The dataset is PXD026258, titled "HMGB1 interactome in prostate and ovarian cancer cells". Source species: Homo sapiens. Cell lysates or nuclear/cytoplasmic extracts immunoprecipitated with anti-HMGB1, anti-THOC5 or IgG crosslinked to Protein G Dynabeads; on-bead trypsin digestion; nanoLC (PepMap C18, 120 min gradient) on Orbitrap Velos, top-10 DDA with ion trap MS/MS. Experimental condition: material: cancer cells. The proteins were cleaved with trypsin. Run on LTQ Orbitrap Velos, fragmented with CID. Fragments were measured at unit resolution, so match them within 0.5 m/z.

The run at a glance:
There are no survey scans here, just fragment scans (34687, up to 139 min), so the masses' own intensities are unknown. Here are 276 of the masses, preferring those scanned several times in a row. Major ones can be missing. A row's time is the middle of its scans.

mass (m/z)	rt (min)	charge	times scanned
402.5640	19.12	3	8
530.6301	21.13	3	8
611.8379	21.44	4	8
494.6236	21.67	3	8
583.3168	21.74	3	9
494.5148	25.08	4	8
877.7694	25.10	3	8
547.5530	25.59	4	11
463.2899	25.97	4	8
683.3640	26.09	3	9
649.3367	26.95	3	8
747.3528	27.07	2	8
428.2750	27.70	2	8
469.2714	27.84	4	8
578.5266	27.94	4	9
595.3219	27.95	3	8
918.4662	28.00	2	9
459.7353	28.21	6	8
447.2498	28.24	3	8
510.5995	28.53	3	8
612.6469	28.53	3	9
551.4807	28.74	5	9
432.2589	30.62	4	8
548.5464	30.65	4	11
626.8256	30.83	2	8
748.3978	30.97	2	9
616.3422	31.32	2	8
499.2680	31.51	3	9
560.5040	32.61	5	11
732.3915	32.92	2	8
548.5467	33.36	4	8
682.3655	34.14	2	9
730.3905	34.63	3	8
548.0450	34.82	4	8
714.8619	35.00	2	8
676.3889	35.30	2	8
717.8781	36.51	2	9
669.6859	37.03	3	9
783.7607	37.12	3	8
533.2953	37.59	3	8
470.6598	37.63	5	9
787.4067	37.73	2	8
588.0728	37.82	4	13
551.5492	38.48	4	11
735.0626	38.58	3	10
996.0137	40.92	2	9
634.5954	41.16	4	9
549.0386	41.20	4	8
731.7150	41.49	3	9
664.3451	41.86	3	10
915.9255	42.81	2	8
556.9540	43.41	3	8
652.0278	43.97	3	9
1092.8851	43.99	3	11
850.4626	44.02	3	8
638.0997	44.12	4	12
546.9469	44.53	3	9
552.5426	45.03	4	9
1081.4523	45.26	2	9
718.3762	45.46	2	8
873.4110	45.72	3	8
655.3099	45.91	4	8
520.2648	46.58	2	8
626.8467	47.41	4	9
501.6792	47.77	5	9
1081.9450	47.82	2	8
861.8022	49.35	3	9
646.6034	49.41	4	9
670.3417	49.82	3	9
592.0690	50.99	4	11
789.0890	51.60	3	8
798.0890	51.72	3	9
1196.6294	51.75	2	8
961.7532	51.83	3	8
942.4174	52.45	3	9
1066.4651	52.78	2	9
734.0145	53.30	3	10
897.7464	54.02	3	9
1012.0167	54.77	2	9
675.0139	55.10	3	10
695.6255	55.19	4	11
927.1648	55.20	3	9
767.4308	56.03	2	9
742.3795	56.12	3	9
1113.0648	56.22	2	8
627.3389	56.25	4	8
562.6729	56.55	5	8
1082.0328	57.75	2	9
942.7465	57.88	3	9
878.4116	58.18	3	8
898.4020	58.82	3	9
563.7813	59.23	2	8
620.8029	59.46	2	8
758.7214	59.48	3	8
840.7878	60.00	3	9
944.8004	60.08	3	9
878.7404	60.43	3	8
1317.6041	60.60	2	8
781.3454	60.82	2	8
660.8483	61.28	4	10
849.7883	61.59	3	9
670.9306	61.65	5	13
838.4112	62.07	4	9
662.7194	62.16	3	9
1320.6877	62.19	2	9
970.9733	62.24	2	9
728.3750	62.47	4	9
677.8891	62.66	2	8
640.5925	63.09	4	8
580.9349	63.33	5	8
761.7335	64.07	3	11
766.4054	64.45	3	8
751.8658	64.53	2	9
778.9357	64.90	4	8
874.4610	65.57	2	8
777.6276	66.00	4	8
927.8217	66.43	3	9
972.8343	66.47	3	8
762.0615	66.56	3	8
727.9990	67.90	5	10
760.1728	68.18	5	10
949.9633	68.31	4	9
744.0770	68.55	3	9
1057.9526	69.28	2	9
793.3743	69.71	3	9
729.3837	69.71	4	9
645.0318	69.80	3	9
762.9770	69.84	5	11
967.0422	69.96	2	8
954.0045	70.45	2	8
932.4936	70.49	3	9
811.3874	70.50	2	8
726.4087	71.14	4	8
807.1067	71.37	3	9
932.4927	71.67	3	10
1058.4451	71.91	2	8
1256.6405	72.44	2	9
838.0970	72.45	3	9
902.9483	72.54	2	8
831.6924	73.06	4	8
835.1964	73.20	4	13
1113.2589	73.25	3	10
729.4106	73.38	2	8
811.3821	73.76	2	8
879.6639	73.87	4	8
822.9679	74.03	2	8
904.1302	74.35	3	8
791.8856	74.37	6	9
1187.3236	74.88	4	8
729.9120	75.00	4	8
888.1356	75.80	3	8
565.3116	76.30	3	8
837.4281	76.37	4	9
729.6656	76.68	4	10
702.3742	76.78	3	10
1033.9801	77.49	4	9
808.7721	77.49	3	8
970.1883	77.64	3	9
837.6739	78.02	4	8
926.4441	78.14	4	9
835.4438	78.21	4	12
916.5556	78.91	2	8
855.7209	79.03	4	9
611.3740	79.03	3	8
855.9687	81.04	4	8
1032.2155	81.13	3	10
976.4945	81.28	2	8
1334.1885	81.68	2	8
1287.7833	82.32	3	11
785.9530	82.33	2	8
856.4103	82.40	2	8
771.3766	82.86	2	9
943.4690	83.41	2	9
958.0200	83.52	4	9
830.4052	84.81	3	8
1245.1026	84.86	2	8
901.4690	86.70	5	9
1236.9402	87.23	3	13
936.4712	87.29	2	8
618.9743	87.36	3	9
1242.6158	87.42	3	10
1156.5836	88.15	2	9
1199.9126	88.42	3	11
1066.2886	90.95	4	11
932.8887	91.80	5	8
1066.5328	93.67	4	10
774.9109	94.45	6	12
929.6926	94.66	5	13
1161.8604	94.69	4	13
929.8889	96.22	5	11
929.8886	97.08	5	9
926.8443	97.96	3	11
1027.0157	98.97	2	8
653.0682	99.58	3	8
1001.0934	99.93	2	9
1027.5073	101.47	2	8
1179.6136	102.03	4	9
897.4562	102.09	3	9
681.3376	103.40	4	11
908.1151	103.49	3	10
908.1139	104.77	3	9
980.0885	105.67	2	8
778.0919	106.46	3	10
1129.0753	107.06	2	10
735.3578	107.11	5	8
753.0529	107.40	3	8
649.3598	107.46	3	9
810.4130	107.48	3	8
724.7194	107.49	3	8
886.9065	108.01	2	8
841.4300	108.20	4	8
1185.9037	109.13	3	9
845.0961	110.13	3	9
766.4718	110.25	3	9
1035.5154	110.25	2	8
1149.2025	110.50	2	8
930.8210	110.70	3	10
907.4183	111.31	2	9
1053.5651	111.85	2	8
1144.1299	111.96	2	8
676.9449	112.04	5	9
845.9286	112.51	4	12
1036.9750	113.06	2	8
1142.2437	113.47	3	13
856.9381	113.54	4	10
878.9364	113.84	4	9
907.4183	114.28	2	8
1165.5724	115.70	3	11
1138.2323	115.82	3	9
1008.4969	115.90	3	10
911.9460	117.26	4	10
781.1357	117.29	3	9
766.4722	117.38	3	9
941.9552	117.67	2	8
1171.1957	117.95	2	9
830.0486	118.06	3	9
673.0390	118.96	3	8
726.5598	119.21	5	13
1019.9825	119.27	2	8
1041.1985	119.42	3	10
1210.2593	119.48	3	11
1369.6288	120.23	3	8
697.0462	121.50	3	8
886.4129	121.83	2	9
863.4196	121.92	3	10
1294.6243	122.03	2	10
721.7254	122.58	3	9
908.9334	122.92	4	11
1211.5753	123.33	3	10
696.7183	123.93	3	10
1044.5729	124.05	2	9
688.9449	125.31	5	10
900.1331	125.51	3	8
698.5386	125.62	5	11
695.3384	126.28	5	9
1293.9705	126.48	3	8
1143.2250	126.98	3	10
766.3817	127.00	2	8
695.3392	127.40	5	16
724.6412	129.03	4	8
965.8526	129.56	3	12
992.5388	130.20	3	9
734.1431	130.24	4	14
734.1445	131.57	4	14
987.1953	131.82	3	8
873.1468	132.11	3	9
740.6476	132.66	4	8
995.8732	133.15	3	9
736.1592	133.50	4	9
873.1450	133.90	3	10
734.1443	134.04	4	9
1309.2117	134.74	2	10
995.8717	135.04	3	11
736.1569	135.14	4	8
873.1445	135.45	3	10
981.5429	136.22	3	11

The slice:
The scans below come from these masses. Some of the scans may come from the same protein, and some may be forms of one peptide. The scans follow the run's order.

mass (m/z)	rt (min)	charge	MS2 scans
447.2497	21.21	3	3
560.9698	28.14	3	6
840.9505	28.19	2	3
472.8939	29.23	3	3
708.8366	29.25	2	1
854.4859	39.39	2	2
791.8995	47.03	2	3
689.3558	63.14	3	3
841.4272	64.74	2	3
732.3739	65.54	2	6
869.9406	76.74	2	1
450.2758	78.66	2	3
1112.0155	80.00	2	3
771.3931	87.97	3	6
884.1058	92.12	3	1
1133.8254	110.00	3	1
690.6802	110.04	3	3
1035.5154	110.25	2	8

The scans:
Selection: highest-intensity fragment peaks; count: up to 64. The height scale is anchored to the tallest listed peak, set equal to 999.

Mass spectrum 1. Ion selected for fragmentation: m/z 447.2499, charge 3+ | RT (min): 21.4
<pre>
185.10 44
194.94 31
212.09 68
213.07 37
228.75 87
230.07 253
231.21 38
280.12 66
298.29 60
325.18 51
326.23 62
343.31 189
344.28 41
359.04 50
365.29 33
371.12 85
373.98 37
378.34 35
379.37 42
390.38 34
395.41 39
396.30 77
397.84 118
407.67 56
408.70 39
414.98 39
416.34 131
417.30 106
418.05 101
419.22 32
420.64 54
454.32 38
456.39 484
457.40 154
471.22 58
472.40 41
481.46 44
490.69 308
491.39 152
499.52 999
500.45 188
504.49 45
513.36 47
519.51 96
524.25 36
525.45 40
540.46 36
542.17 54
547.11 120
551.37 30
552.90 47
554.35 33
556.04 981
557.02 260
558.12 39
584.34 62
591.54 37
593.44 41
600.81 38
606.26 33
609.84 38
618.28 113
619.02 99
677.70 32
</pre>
Fragment annotation: 416.34 y3 +IRK; 499.52 y9^2; 556.04 y10^2 +L; 371.12 y10^3; 230.07 b2 +ND; 343.31 b3 +L; 519.51 b10^2
First choice: NDLPVNEAAIRK
Certainty: 50%

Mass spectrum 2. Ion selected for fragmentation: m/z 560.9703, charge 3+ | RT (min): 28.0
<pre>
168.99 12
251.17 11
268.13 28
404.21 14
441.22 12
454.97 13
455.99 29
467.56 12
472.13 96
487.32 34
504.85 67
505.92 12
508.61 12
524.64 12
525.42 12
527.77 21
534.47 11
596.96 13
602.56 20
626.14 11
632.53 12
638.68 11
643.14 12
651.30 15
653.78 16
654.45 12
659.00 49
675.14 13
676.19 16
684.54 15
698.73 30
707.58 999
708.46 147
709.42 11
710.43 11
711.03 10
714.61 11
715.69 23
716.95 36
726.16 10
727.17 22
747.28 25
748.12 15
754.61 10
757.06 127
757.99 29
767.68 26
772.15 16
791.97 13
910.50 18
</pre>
Fragment annotation: 487.32 y9^2; 659.00 y12^2 +LDD; 707.58 y13^2 +P; 472.13 y13^3; 757.06 y14^2 +V; 268.13 b3 +APV; 767.68 b15^2
First choice: APVPLDDSNRPASLTK
Certainty: 99%

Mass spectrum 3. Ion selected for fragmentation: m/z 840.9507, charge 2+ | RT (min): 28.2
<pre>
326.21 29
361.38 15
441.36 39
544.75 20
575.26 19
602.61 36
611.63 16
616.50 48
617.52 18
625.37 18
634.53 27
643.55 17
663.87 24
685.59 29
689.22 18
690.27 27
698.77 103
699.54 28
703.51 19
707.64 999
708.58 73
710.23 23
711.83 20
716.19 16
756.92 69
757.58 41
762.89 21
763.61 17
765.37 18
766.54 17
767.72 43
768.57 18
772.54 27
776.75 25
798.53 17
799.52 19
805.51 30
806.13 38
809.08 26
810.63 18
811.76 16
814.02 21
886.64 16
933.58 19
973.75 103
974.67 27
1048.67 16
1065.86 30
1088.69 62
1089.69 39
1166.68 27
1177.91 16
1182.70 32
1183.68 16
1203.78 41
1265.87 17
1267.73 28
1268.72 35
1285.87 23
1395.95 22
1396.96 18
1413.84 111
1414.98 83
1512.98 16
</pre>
Fragment annotation: 616.50 y6; 772.54 y7 +R; 973.75 y9 +SN; 1088.69 y10 +D; 1203.78 y11 +D; 602.61 y11^2; 1413.84 y13 +PL; 707.64 y13^2; 805.51 y15^2 +PV; 1065.86 b10; 1395.95 y13-H2O; 698.77 y13-H2O^2; 617.52 y6 13C; 974.67 y9 13C; 1089.69 y10 13C; 1396.96 y13-H2O 13C; 1414.98 y13 13C
First choice: APVPLDDSNRPASLTK
Certainty: 99%

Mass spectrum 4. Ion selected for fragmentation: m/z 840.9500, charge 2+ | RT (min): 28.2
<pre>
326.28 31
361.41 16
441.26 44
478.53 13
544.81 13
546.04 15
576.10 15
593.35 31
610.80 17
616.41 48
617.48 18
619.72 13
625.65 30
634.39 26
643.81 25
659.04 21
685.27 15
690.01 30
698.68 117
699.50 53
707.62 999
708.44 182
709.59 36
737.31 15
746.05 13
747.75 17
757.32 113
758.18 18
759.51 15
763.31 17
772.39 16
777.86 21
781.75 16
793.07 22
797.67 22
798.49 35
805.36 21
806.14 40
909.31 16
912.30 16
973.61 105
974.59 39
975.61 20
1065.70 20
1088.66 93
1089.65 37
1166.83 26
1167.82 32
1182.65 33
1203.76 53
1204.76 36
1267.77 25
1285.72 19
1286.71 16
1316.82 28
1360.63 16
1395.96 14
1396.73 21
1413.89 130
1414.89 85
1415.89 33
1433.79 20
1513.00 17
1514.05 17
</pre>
The same precursor as scan 3 and at about the same time. Shared peaks include scan 3's y6, y9, y10, y11, y13 and y13^2.
Fragment annotation: 616.41 y6; 973.61 y9 +SNR; 1088.66 y10 +D; 1203.76 y11 +D; 1316.82 y12 +L; 659.04 y12^2; 1413.89 y13 +P; 707.62 y13^2; 757.32 y14^2 +V; 708.44 b7; 1433.79 b14; 1396.73 y13-NH3; 698.68 y13-H2O^2; 617.48 y6 13C; 709.59 b7 13C; 974.59 y9 13C; 1089.65 y10 13C; 1204.76 y11 13C; 1414.89 y13 13C
First choice: APVPLDDSNRPASLTK
Certainty: 99%

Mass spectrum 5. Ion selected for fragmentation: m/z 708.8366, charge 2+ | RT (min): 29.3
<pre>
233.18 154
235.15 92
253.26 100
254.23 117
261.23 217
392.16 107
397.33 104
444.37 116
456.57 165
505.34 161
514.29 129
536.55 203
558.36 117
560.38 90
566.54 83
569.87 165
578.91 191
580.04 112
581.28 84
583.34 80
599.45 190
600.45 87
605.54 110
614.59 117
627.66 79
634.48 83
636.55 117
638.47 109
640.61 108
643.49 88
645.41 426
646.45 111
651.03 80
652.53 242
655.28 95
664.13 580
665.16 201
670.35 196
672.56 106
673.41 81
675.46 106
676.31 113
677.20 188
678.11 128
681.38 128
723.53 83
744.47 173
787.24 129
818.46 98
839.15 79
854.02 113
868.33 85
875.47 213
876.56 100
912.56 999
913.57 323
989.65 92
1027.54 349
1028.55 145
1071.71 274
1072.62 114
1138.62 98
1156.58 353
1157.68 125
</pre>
Fragment annotation: 397.33 y3 +LHK; 599.45 y5 +SD; 912.56 y8 +PTD; 1027.54 y9 +D; 514.29 y9^2; 1156.58 y10 +E; 578.91 y10^2; 652.53 y11^2 +F; 261.23 b2 +IF; 505.34 b4 +ED; 818.46 b7 +PTD; 1138.62 y10-H2O; 233.18 a2; 675.46 a6; 600.45 y5 13C; 913.57 y8 13C; 1028.55 y9 13C; 1157.68 y10 13C
First choice: IFEDPTDSDLHK
Certainty: 99%

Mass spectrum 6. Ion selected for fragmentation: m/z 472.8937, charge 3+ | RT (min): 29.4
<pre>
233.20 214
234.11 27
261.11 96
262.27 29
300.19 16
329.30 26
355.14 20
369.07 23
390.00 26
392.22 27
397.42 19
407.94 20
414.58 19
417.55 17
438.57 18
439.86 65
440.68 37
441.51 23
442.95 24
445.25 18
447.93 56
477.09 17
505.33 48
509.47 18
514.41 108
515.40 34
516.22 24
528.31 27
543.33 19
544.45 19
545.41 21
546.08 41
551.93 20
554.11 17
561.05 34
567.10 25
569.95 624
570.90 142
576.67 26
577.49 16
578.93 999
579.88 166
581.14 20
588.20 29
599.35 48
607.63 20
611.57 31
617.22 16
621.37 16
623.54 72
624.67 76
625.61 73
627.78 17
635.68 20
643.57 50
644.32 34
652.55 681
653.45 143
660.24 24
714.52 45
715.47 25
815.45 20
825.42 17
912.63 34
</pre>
Same neutral mass as scan 5, at another charge and at about the same time. The peaks in common include that scan's b2, b4, y5, y8, y9^2, y10^2 and y11^2.
Fragment annotation: 599.35 y5; 714.52 y6 +D; 912.63 y8 +PT; 514.41 y9^2 +D; 578.93 y10^2 +E; 652.55 y11^2 +F; 261.11 b2 +IF; 505.33 b4 +ED; 569.95 y10-H2O^2; 233.20 a2 or y6-H2O^3; 715.47 y6 13C
First choice: IFEDPTDSDLHK
Certainty: 99%

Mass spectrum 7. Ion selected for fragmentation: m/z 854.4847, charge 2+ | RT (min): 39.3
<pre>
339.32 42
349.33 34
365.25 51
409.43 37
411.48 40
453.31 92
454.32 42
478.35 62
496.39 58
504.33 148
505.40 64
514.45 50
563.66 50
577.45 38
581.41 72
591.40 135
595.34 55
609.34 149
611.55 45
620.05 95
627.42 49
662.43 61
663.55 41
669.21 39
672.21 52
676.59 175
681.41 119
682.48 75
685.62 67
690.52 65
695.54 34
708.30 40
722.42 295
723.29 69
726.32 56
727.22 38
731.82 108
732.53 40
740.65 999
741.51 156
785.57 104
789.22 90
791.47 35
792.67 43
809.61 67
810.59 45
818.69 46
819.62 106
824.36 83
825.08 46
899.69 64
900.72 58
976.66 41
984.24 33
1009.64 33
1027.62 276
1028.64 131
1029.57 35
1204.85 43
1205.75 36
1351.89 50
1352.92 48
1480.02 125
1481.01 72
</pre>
Fragment annotation: 681.41 y7; 809.61 y8 +Q; 1204.85 y12; 504.33 b4; 785.57 b7 +PAL; 899.69 b8 +N; 1027.62 b9 +Q; 591.40 b11^2 +PG; 620.05 b12^2 +G; 1351.89 b13 +L; 676.59 b13^2; 1480.02 b14 +Q; 740.65 b14^2; 789.22 b15^2 +P; 453.31 y4-NH3; 791.47 y8-H2O; 349.33 b3-H2O; 1009.64 b9-H2O; 505.40 b4 13C; 810.59 y8 13C; 1028.64 b9 13C; 1205.75 y12 13C; 1352.92 b13 13C; 1481.01 b14 13C
First choice: RPLHPALNQPGGLQPL
Certainty: 99%

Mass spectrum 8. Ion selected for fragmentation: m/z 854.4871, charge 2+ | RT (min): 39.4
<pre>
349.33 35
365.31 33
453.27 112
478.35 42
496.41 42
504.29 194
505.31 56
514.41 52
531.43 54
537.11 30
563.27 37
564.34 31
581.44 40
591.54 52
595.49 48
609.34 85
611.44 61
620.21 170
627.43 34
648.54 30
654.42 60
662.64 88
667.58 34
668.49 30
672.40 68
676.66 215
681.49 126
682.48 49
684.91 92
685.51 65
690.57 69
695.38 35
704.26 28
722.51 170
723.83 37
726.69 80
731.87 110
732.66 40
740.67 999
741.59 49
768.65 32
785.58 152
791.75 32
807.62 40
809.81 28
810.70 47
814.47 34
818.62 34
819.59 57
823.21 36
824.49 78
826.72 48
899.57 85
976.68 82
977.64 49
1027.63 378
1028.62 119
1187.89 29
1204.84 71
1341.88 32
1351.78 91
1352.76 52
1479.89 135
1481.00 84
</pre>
Same precursor as scan 7 and at about the same time. Recurring here: that scan's b9, b12^2, b13, b13^2, b14, b14^2, y7 and y12.
Fragment annotation: 681.49 y7; 1204.84 y12; 1341.88 y13 +H; 504.29 b4; 672.40 b6 +PA; 785.58 b7 +L; 899.57 b8 +N; 1027.63 b9 +Q; 620.21 b12^2 +PGG; 1351.78 b13 +L; 676.66 b13^2; 1479.89 b14 +Q; 740.67 b14^2; 349.33 b3-H2O; 654.42 b6-H2O; 768.65 b7-NH3; 505.31 b4 13C; 682.48 y7 13C; 1028.62 b9 13C; 1352.76 b13 13C; 1481.00 b14 13C
First choice: RPLHPALNQPGGLQPL
Certainty: 99%

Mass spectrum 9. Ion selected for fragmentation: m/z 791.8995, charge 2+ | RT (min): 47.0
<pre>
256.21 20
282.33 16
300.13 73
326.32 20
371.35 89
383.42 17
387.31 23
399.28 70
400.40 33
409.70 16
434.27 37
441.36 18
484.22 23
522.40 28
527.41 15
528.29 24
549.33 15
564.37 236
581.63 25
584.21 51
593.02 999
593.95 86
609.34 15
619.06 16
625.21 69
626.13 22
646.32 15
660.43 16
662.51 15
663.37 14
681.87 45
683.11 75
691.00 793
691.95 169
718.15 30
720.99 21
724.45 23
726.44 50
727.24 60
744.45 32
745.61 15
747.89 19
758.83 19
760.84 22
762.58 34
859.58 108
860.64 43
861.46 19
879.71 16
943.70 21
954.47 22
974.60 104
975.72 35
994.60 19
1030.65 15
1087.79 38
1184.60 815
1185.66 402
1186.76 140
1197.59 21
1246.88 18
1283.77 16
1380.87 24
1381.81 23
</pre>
Fragment annotation: 387.31 y4; 744.45 y7 +SNR; 859.58 y8 +D; 974.60 y9 +D; 1087.79 y10 +L; 1184.60 y11 +P; 593.02 y11^2; 1380.87 y13 +PV; 691.00 y13^2; 300.13 b3 +MAP; 399.28 b4 +V; 724.45 b7 +PLD; 371.35 a4; 581.63 a6; 745.61 y7 13C; 860.64 y8 13C; 975.72 y9 13C; 1185.66 y11 13C; 1381.81 y13 13C
First choice: MAPVPLDDSNRPASL
Certainty: 99%

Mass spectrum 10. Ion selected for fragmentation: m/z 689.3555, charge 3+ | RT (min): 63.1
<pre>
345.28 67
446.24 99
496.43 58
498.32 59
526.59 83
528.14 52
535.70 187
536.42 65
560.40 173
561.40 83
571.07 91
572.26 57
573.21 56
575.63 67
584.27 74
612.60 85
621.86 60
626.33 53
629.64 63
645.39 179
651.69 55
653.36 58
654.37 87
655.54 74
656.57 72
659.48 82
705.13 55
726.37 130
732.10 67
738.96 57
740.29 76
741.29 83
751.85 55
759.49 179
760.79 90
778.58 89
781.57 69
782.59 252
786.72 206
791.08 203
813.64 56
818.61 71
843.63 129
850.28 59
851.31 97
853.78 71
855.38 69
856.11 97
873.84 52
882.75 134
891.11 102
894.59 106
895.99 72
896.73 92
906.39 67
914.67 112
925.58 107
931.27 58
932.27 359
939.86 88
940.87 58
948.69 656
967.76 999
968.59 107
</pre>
Fragment annotation: no ion series assigned
First choice: no peptide assigned

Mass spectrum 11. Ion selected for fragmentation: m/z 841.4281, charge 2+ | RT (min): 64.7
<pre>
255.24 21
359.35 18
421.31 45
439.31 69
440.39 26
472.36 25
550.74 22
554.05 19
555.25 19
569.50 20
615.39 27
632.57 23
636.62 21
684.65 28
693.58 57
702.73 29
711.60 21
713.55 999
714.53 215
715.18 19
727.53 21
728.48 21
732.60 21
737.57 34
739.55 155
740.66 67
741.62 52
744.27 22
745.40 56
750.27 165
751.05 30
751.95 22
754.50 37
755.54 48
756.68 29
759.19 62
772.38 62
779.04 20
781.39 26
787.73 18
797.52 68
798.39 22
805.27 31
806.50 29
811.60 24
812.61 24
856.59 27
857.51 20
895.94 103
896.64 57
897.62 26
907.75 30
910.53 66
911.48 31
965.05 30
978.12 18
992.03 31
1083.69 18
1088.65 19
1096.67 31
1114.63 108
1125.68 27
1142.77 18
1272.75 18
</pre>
Fragment annotation: 910.53 y8; 772.38 b7; 754.50 b7-H2O; 1125.68 b11-NH3; 615.39 a6; 1114.63 a11; 750.27 b14-H2O^2 or b14-NH3^2; 911.48 y8 13C
First choice: QKVEGTEPTTAFNLF
Certainty: 65%

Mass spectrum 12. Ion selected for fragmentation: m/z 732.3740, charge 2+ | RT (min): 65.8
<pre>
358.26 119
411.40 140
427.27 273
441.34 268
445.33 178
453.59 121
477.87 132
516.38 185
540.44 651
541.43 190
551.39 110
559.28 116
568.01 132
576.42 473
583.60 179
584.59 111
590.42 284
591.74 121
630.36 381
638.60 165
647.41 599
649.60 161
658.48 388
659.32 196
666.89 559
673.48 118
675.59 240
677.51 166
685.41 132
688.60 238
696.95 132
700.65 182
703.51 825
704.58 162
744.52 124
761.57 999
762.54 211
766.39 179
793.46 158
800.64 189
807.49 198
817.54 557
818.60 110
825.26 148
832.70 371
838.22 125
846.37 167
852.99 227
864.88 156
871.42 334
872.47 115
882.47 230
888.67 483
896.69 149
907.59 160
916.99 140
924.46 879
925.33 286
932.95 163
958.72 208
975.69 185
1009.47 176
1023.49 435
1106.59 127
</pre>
Fragment annotation: 576.42 y5; 647.41 y6 +A; 761.57 y7 +N; 924.46 y8 +Y; 1023.49 y9 +V; 441.34 b4; 540.44 b5 +V; 703.51 b6 +Y; 817.54 b7 +N; 888.67 b8 +A; 975.69 b9 +S; 358.26 y3-NH3; 559.28 y5-NH3; 685.41 b6-H2O; 541.43 b5 13C; 704.58 b6 13C; 762.54 y7 13C; 818.60 b7 13C; 925.33 y8 13C
First choice: IIDVVYNASNNEL
Certainty: 99%

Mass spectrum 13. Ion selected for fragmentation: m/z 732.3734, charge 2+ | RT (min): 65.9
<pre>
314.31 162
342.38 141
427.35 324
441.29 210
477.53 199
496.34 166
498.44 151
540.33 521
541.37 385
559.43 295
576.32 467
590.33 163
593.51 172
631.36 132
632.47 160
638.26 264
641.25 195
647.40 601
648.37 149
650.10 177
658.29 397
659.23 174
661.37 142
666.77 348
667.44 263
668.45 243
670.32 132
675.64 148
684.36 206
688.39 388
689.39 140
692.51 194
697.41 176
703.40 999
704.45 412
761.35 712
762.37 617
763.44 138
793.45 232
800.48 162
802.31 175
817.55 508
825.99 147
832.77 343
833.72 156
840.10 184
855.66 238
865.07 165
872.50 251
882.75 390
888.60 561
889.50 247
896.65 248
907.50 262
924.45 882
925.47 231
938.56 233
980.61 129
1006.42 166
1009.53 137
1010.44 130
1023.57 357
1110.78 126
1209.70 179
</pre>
Same precursor as scan 12 and at about the same time. Recurring here: that scan's b6, b7, b8, y5, y6, y7, y8 and y9.
Fragment annotation: 576.32 y5; 647.40 y6 +A; 761.35 y7 +N; 924.45 y8 +Y; 1023.57 y9 +V; 342.38 b3 +IID; 441.29 b4 +V; 540.33 b5 +V; 703.40 b6 +Y; 817.55 b7 +N; 888.60 b8 +A; 800.48 b7-NH3; 314.31 a3; 648.37 y6 13C; 704.45 b6 13C; 889.50 b8 13C; 925.47 y8 13C
First choice: IIDVVYNASNNEL
Certainty: 99%

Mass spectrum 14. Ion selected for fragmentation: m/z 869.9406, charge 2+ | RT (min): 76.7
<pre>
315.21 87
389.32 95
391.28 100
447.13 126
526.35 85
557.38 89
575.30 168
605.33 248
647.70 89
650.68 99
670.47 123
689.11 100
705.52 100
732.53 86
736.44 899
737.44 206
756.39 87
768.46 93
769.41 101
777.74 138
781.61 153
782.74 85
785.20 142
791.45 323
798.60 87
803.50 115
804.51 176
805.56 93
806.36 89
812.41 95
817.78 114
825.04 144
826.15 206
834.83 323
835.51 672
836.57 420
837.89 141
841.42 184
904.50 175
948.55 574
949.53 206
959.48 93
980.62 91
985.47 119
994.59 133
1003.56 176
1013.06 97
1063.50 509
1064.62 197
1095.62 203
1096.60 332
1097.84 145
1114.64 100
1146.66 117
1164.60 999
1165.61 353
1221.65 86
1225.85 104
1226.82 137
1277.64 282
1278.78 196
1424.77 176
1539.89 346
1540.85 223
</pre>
Fragment annotation: 389.32 y3 +VDR; 605.33 y5 +SE; 736.44 y6 +M; 835.51 y7 +V; 948.55 y8 +L; 1063.50 y9 +D; 1164.60 y10 +T; 1277.64 y11 +L; 1424.77 y12 +F; 1539.89 y13 +D; 834.83 y14^2 +K; 315.21 b3 +AKD; 575.30 b5 +FL; 791.45 b7 +TD; 904.50 b8 +L; 1003.56 b9 +V; 1221.65 b11 +MS; 557.38 b5-H2O; 737.44 y6 13C; 836.57 y7 13C; 949.53 y8 13C; 1064.62 y9 13C; 1165.61 y10 13C; 1278.78 y11 13C; 1540.85 y13 13C
First choice: AKDFLTDLVMSEVDR
Certainty: 99%

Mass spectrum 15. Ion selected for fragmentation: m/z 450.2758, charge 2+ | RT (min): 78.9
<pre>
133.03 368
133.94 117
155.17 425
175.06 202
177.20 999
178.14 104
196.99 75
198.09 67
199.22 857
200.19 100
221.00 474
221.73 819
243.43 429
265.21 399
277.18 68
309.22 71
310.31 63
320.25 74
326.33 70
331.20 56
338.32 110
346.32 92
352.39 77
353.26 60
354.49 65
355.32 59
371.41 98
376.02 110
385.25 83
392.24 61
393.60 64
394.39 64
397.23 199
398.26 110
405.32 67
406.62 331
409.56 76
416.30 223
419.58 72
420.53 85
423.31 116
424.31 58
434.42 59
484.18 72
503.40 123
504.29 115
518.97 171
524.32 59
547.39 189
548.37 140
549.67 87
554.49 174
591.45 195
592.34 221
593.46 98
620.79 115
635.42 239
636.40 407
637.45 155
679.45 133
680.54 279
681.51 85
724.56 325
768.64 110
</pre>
Fragment annotation: 175.06 y1 +R; 416.30 y3 +QL; 503.40 y4 +S; 309.22 y5^2 +N; 155.17 b1 +[Delta:H(2)C(2)]-K; 397.23 b3 +KN; 484.18 b4 +S; 265.21 b2-H2O
First choice: [Delta:H(2)C(2)]-KKNSQLR
Certainty: 35%

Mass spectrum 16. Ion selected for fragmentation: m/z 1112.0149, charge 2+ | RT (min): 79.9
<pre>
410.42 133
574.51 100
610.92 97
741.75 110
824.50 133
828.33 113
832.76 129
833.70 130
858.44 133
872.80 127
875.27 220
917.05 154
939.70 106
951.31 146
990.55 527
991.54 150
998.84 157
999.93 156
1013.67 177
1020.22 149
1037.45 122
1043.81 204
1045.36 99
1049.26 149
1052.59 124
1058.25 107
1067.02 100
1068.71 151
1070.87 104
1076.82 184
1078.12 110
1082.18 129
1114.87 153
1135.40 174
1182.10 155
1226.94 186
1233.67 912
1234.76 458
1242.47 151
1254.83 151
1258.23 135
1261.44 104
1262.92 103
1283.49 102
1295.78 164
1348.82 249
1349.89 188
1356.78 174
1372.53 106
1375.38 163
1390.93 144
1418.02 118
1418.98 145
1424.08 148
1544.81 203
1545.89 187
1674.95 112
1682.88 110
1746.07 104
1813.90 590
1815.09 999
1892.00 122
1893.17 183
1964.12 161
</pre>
Fragment annotation: 990.55 y9; 1813.90 y17; 410.42 b3 +FYV; 1233.67 b11; 1348.82 b12 +D; 1544.81 b14 +PV; 1892.00 b17 +EAF; 858.44 y8-NH3; 991.54 y9 13C; 1234.76 b11 13C; 1349.89 b12 13C; 1545.89 b14 13C
First choice: FYVPPTQEDGVDPVEAFAQN
Certainty: 55%

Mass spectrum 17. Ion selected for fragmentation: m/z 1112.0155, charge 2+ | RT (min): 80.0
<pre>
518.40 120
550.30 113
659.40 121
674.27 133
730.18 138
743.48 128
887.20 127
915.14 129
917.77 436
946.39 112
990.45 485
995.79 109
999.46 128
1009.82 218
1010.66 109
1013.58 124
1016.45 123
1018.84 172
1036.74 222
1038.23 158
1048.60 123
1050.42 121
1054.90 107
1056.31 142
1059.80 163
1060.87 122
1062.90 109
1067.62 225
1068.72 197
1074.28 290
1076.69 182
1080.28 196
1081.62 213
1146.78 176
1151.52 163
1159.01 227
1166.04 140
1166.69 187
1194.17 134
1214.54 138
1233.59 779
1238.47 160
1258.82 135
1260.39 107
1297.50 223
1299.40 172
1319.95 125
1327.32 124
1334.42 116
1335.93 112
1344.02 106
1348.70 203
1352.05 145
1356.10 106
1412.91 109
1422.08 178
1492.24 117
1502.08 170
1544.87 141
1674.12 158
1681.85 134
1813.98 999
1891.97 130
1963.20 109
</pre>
Fragment annotation: 550.30 y5; 990.45 y9; 1146.78 y11 +GV; 1813.98 y17; 1233.59 b11; 1348.70 b12 +D; 1544.87 b14 +PV; 1891.97 b17 +EAF; 1963.20 b18 +A
First choice: FYVPPTQEDGVDPVEAFAQN
Certainty: 55%

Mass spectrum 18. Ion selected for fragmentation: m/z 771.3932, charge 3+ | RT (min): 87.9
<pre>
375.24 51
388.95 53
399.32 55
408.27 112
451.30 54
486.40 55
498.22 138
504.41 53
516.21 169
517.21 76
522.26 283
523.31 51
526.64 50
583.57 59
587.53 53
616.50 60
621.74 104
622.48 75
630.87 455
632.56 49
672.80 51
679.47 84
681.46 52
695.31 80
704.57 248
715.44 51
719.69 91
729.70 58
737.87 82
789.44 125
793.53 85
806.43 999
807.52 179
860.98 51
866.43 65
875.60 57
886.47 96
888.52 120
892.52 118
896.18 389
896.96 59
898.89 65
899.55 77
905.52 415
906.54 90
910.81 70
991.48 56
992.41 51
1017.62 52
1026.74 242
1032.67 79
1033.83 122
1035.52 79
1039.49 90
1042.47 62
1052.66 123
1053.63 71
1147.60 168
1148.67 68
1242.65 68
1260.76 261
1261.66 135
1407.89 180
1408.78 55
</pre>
Fragment annotation: 408.27 y3 +FNK; 522.26 y4 +N; 375.24 y6^2 +NL; 806.43 y7 +G; 905.52 y8 +V; 1052.66 y9 +F; 583.57 y10^2 +L; 516.21 b5; 886.47 b9; 1147.60 b11 +FN; 1260.76 b12 +L; 630.87 b12^2; 1407.89 b13 +F; 704.57 b13^2; 896.18 b17^2; 1026.74 b19^2 +NF; 504.41 y4-H2O; 789.44 y7-NH3; 888.52 y8-NH3; 1035.52 y9-NH3; 498.22 b5-H2O; 1242.65 b12-H2O; 1017.62 b19-H2O^2; 517.21 b5 13C; 523.31 y4 13C; 807.52 y7 13C; 906.54 y8 13C; 1053.63 y9 13C; 1261.66 b12 13C; 1408.78 b13 13C
First choice: VEGTEPTTAFNLFVGNLNFNK
Certainty: 99%

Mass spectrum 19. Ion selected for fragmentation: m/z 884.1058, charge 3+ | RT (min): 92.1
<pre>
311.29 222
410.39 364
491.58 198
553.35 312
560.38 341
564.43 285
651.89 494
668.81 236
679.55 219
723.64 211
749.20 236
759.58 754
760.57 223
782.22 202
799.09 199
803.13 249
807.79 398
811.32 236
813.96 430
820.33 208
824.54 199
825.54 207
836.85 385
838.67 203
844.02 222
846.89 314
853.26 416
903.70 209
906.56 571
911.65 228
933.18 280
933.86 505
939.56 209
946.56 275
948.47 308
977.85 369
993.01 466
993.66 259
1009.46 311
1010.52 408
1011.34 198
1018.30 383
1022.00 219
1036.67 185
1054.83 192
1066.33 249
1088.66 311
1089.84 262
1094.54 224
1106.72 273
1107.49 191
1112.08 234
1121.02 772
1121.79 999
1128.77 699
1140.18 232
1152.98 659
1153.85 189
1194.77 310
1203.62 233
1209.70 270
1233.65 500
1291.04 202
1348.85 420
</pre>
Fragment annotation: 560.38 y5; 759.58 y7 +AQ; 906.56 y8 +F; 977.85 y9 +A; 1106.72 y10 +E; 651.89 y12^2 +PV; 1121.02 y21^2; 311.29 b2 +FY; 410.39 b3 +V; 1233.65 b11; 1348.85 b12 +D; 723.64 b13^2 +P; 946.56 b17^2; 1152.98 b21^2; 760.57 y7 13C
First choice: FYVPPTQEDGVDPVEAFAQNVLSK
Certainty: 90%

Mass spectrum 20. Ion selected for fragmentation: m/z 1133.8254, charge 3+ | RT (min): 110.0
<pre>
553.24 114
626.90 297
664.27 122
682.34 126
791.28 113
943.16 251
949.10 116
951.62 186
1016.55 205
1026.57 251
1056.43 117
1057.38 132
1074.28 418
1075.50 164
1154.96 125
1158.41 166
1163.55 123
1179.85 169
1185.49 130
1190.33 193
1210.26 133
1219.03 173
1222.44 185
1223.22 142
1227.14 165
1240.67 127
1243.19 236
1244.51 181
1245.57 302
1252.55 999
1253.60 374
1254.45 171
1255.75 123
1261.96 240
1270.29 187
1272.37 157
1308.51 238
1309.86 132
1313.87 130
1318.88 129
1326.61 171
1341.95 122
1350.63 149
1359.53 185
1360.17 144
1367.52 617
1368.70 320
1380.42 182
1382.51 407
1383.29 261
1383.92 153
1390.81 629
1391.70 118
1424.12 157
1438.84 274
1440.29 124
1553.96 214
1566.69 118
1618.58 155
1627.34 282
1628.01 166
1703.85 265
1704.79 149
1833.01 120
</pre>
Fragment annotation: no ion series assigned
First choice: no confident match

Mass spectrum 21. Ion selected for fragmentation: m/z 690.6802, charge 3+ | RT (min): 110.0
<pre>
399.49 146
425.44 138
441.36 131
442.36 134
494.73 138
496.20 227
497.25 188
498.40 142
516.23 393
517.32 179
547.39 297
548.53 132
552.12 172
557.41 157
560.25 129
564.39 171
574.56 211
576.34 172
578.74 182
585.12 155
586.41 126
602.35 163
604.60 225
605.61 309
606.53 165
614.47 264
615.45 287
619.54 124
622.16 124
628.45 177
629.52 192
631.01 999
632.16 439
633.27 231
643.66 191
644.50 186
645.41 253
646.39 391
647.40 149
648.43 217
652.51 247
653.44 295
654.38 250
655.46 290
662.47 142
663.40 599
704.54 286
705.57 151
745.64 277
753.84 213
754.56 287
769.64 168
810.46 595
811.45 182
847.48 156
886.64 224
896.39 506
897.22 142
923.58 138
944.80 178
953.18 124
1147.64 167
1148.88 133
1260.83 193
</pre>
Compared with scan 18, the neutral mass is about 242.14 Da lighter. Recurring here: that scan's b5, b11, b12, b12^2, b13^2 and b17^2. Moved by the same mass: that scan's y7 to 564.39 (y5 here), y8 to 663.40 (y6 here), y9 to 810.46 (y7 here).
Fragment annotation: 564.39 y5; 663.40 y6 +V; 810.46 y7 +F; 923.58 y8 +L; 516.23 b5; 1147.64 b11; 574.56 b11^2; 1260.83 b12 +L; 631.01 b12^2; 704.54 b13^2 +F; 753.84 b14^2 +V; 896.39 b17^2 +GNL; 953.18 b18^2 +N; 645.41 y6-H2O; 646.39 y6-NH3; 647.40 y6-NH3 13C; 811.45 y7 13C
First choice: VEGTEPTTAFNLFVGNLNF
Certainty: 90%

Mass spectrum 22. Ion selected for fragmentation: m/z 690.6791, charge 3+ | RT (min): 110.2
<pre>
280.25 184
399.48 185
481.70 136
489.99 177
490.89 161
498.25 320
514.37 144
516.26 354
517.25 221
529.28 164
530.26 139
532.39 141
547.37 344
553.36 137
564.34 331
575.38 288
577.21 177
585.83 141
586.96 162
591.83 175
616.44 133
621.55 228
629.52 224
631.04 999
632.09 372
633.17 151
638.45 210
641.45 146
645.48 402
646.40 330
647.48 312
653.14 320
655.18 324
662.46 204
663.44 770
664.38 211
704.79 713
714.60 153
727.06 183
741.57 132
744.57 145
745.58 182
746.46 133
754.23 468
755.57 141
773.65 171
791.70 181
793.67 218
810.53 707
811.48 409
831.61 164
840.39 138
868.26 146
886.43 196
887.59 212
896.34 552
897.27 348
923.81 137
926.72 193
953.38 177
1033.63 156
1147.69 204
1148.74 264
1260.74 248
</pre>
The same precursor as scan 21 and at about the same time. Recurring here: scan 21's b12^2, b13^2, b14^2, b17^2, b18^2, y5, y6 and y7.
Fragment annotation: 280.25 y2 +NF; 564.34 y5 +GNL; 663.44 y6 +V; 810.53 y7 +F; 516.26 b5; 886.43 b9; 1033.63 b10 +F; 1147.69 b11 +N; 1260.74 b12 +L; 631.04 b12^2; 704.79 b13^2 +F; 754.23 b14^2 +V; 896.34 b17^2 +GNL; 953.38 b18^2 +N; 547.37 y5-NH3; 645.48 y6-H2O; 498.25 b5-H2O; 773.65 b15-H2O^2; 664.38 y6 13C; 811.48 y7 13C
First choice: VEGTEPTTAFNLFVGNLNF
Certainty: 99%

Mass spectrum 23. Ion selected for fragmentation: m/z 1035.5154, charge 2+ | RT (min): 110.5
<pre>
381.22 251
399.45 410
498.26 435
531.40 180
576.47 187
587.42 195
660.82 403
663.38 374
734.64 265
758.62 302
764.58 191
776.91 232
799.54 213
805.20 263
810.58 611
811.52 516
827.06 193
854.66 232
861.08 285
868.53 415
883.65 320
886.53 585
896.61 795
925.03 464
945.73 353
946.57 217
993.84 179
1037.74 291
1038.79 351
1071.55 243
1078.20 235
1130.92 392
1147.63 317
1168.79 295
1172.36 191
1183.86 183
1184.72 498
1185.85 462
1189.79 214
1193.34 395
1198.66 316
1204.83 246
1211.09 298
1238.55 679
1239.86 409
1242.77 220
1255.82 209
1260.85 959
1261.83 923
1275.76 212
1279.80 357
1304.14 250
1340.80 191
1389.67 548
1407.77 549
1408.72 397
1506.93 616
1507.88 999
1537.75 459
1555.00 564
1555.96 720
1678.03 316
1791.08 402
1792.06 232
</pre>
The same neutral mass as scan 22, at another charge and at about the same time. The peaks in common include scan 22's b9, b11, b12, y6 and y7.
Fragment annotation: 663.38 y6; 810.58 y7 +F; 1037.74 y9 +NL; 1184.72 y10 +F; 1255.82 y11 +A; 1555.00 y14 +PTT; 886.53 b9; 1147.63 b11 +FN; 1260.85 b12 +L; 1407.77 b13 +F; 1506.93 b14 +V; 1678.03 b16 +GN; 1791.08 b17 +L; 868.53 b9-H2O; 1242.77 b12-H2O; 1185.85 y10 13C; 1261.83 b12 13C; 1408.72 b13 13C; 1792.06 b17 13C
First choice: VEGTEPTTAFNLFVGNLNF
Certainty: 99%

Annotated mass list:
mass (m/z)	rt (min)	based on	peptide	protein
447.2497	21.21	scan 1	NDLPVNEAAIRK (uncertain)	-
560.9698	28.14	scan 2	APVPLDDSNRPASLTK	BCLAF1
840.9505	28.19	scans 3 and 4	APVPLDDSNRPASLTK	BCLAF1
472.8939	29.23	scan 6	IFEDPTDSDLHK	RASAL2
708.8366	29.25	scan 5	IFEDPTDSDLHK	RASAL2
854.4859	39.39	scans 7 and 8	RPLHPALNQPGGLQPL	RASAL2
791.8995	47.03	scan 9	MAPVPLDDSNRPASL	BCLAF1
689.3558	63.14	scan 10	no label	-
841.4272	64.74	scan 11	QKVEGTEPTTAFNLF (uncertain)	NCL, if the peptide is right
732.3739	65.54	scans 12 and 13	IIDVVYNASNNEL	RPS8
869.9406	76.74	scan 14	AKDFLTDLVMSEVDR	RASAL2
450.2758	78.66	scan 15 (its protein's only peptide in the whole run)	[Delta:H(2)C(2)]-KKNSQLR (only a guess)	TET1, if the peptide is right (rests on one peptide)
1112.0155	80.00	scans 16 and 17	FYVPPTQEDGVDPVEAFAQN (uncertain)	SSRP1, if the peptide is right
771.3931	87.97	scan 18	VEGTEPTTAFNLFVGNLNFNK	NCL
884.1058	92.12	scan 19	FYVPPTQEDGVDPVEAFAQNVLSK	SSRP1
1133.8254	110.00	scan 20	no label	-
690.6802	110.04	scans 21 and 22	VEGTEPTTAFNLFVGNLNF	NCL
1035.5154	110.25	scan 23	VEGTEPTTAFNLFVGNLNF	NCL

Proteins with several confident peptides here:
- Scans 2, 3, 4 and 9: 2 peptides of Bcl-2-associated transcription factor 1 (BCLAF1, Q9NYF8). These scans cover residues 551-567 of its 920 residues.
- Scans 5, 6, 7, 8 and 14: 3 peptides of Ras GTPase-activating protein nGAP (RASAL2, Q9UJF2). These scans cover residues 345-359, 649-660 and 764-779 of its 1139 residues.
- Scans 18, 21, 22 and 23: 2 peptides of Nucleolin (NCL, P19338). These scans cover residues 298-318 of its 710 residues. Scan 11 may belong here too.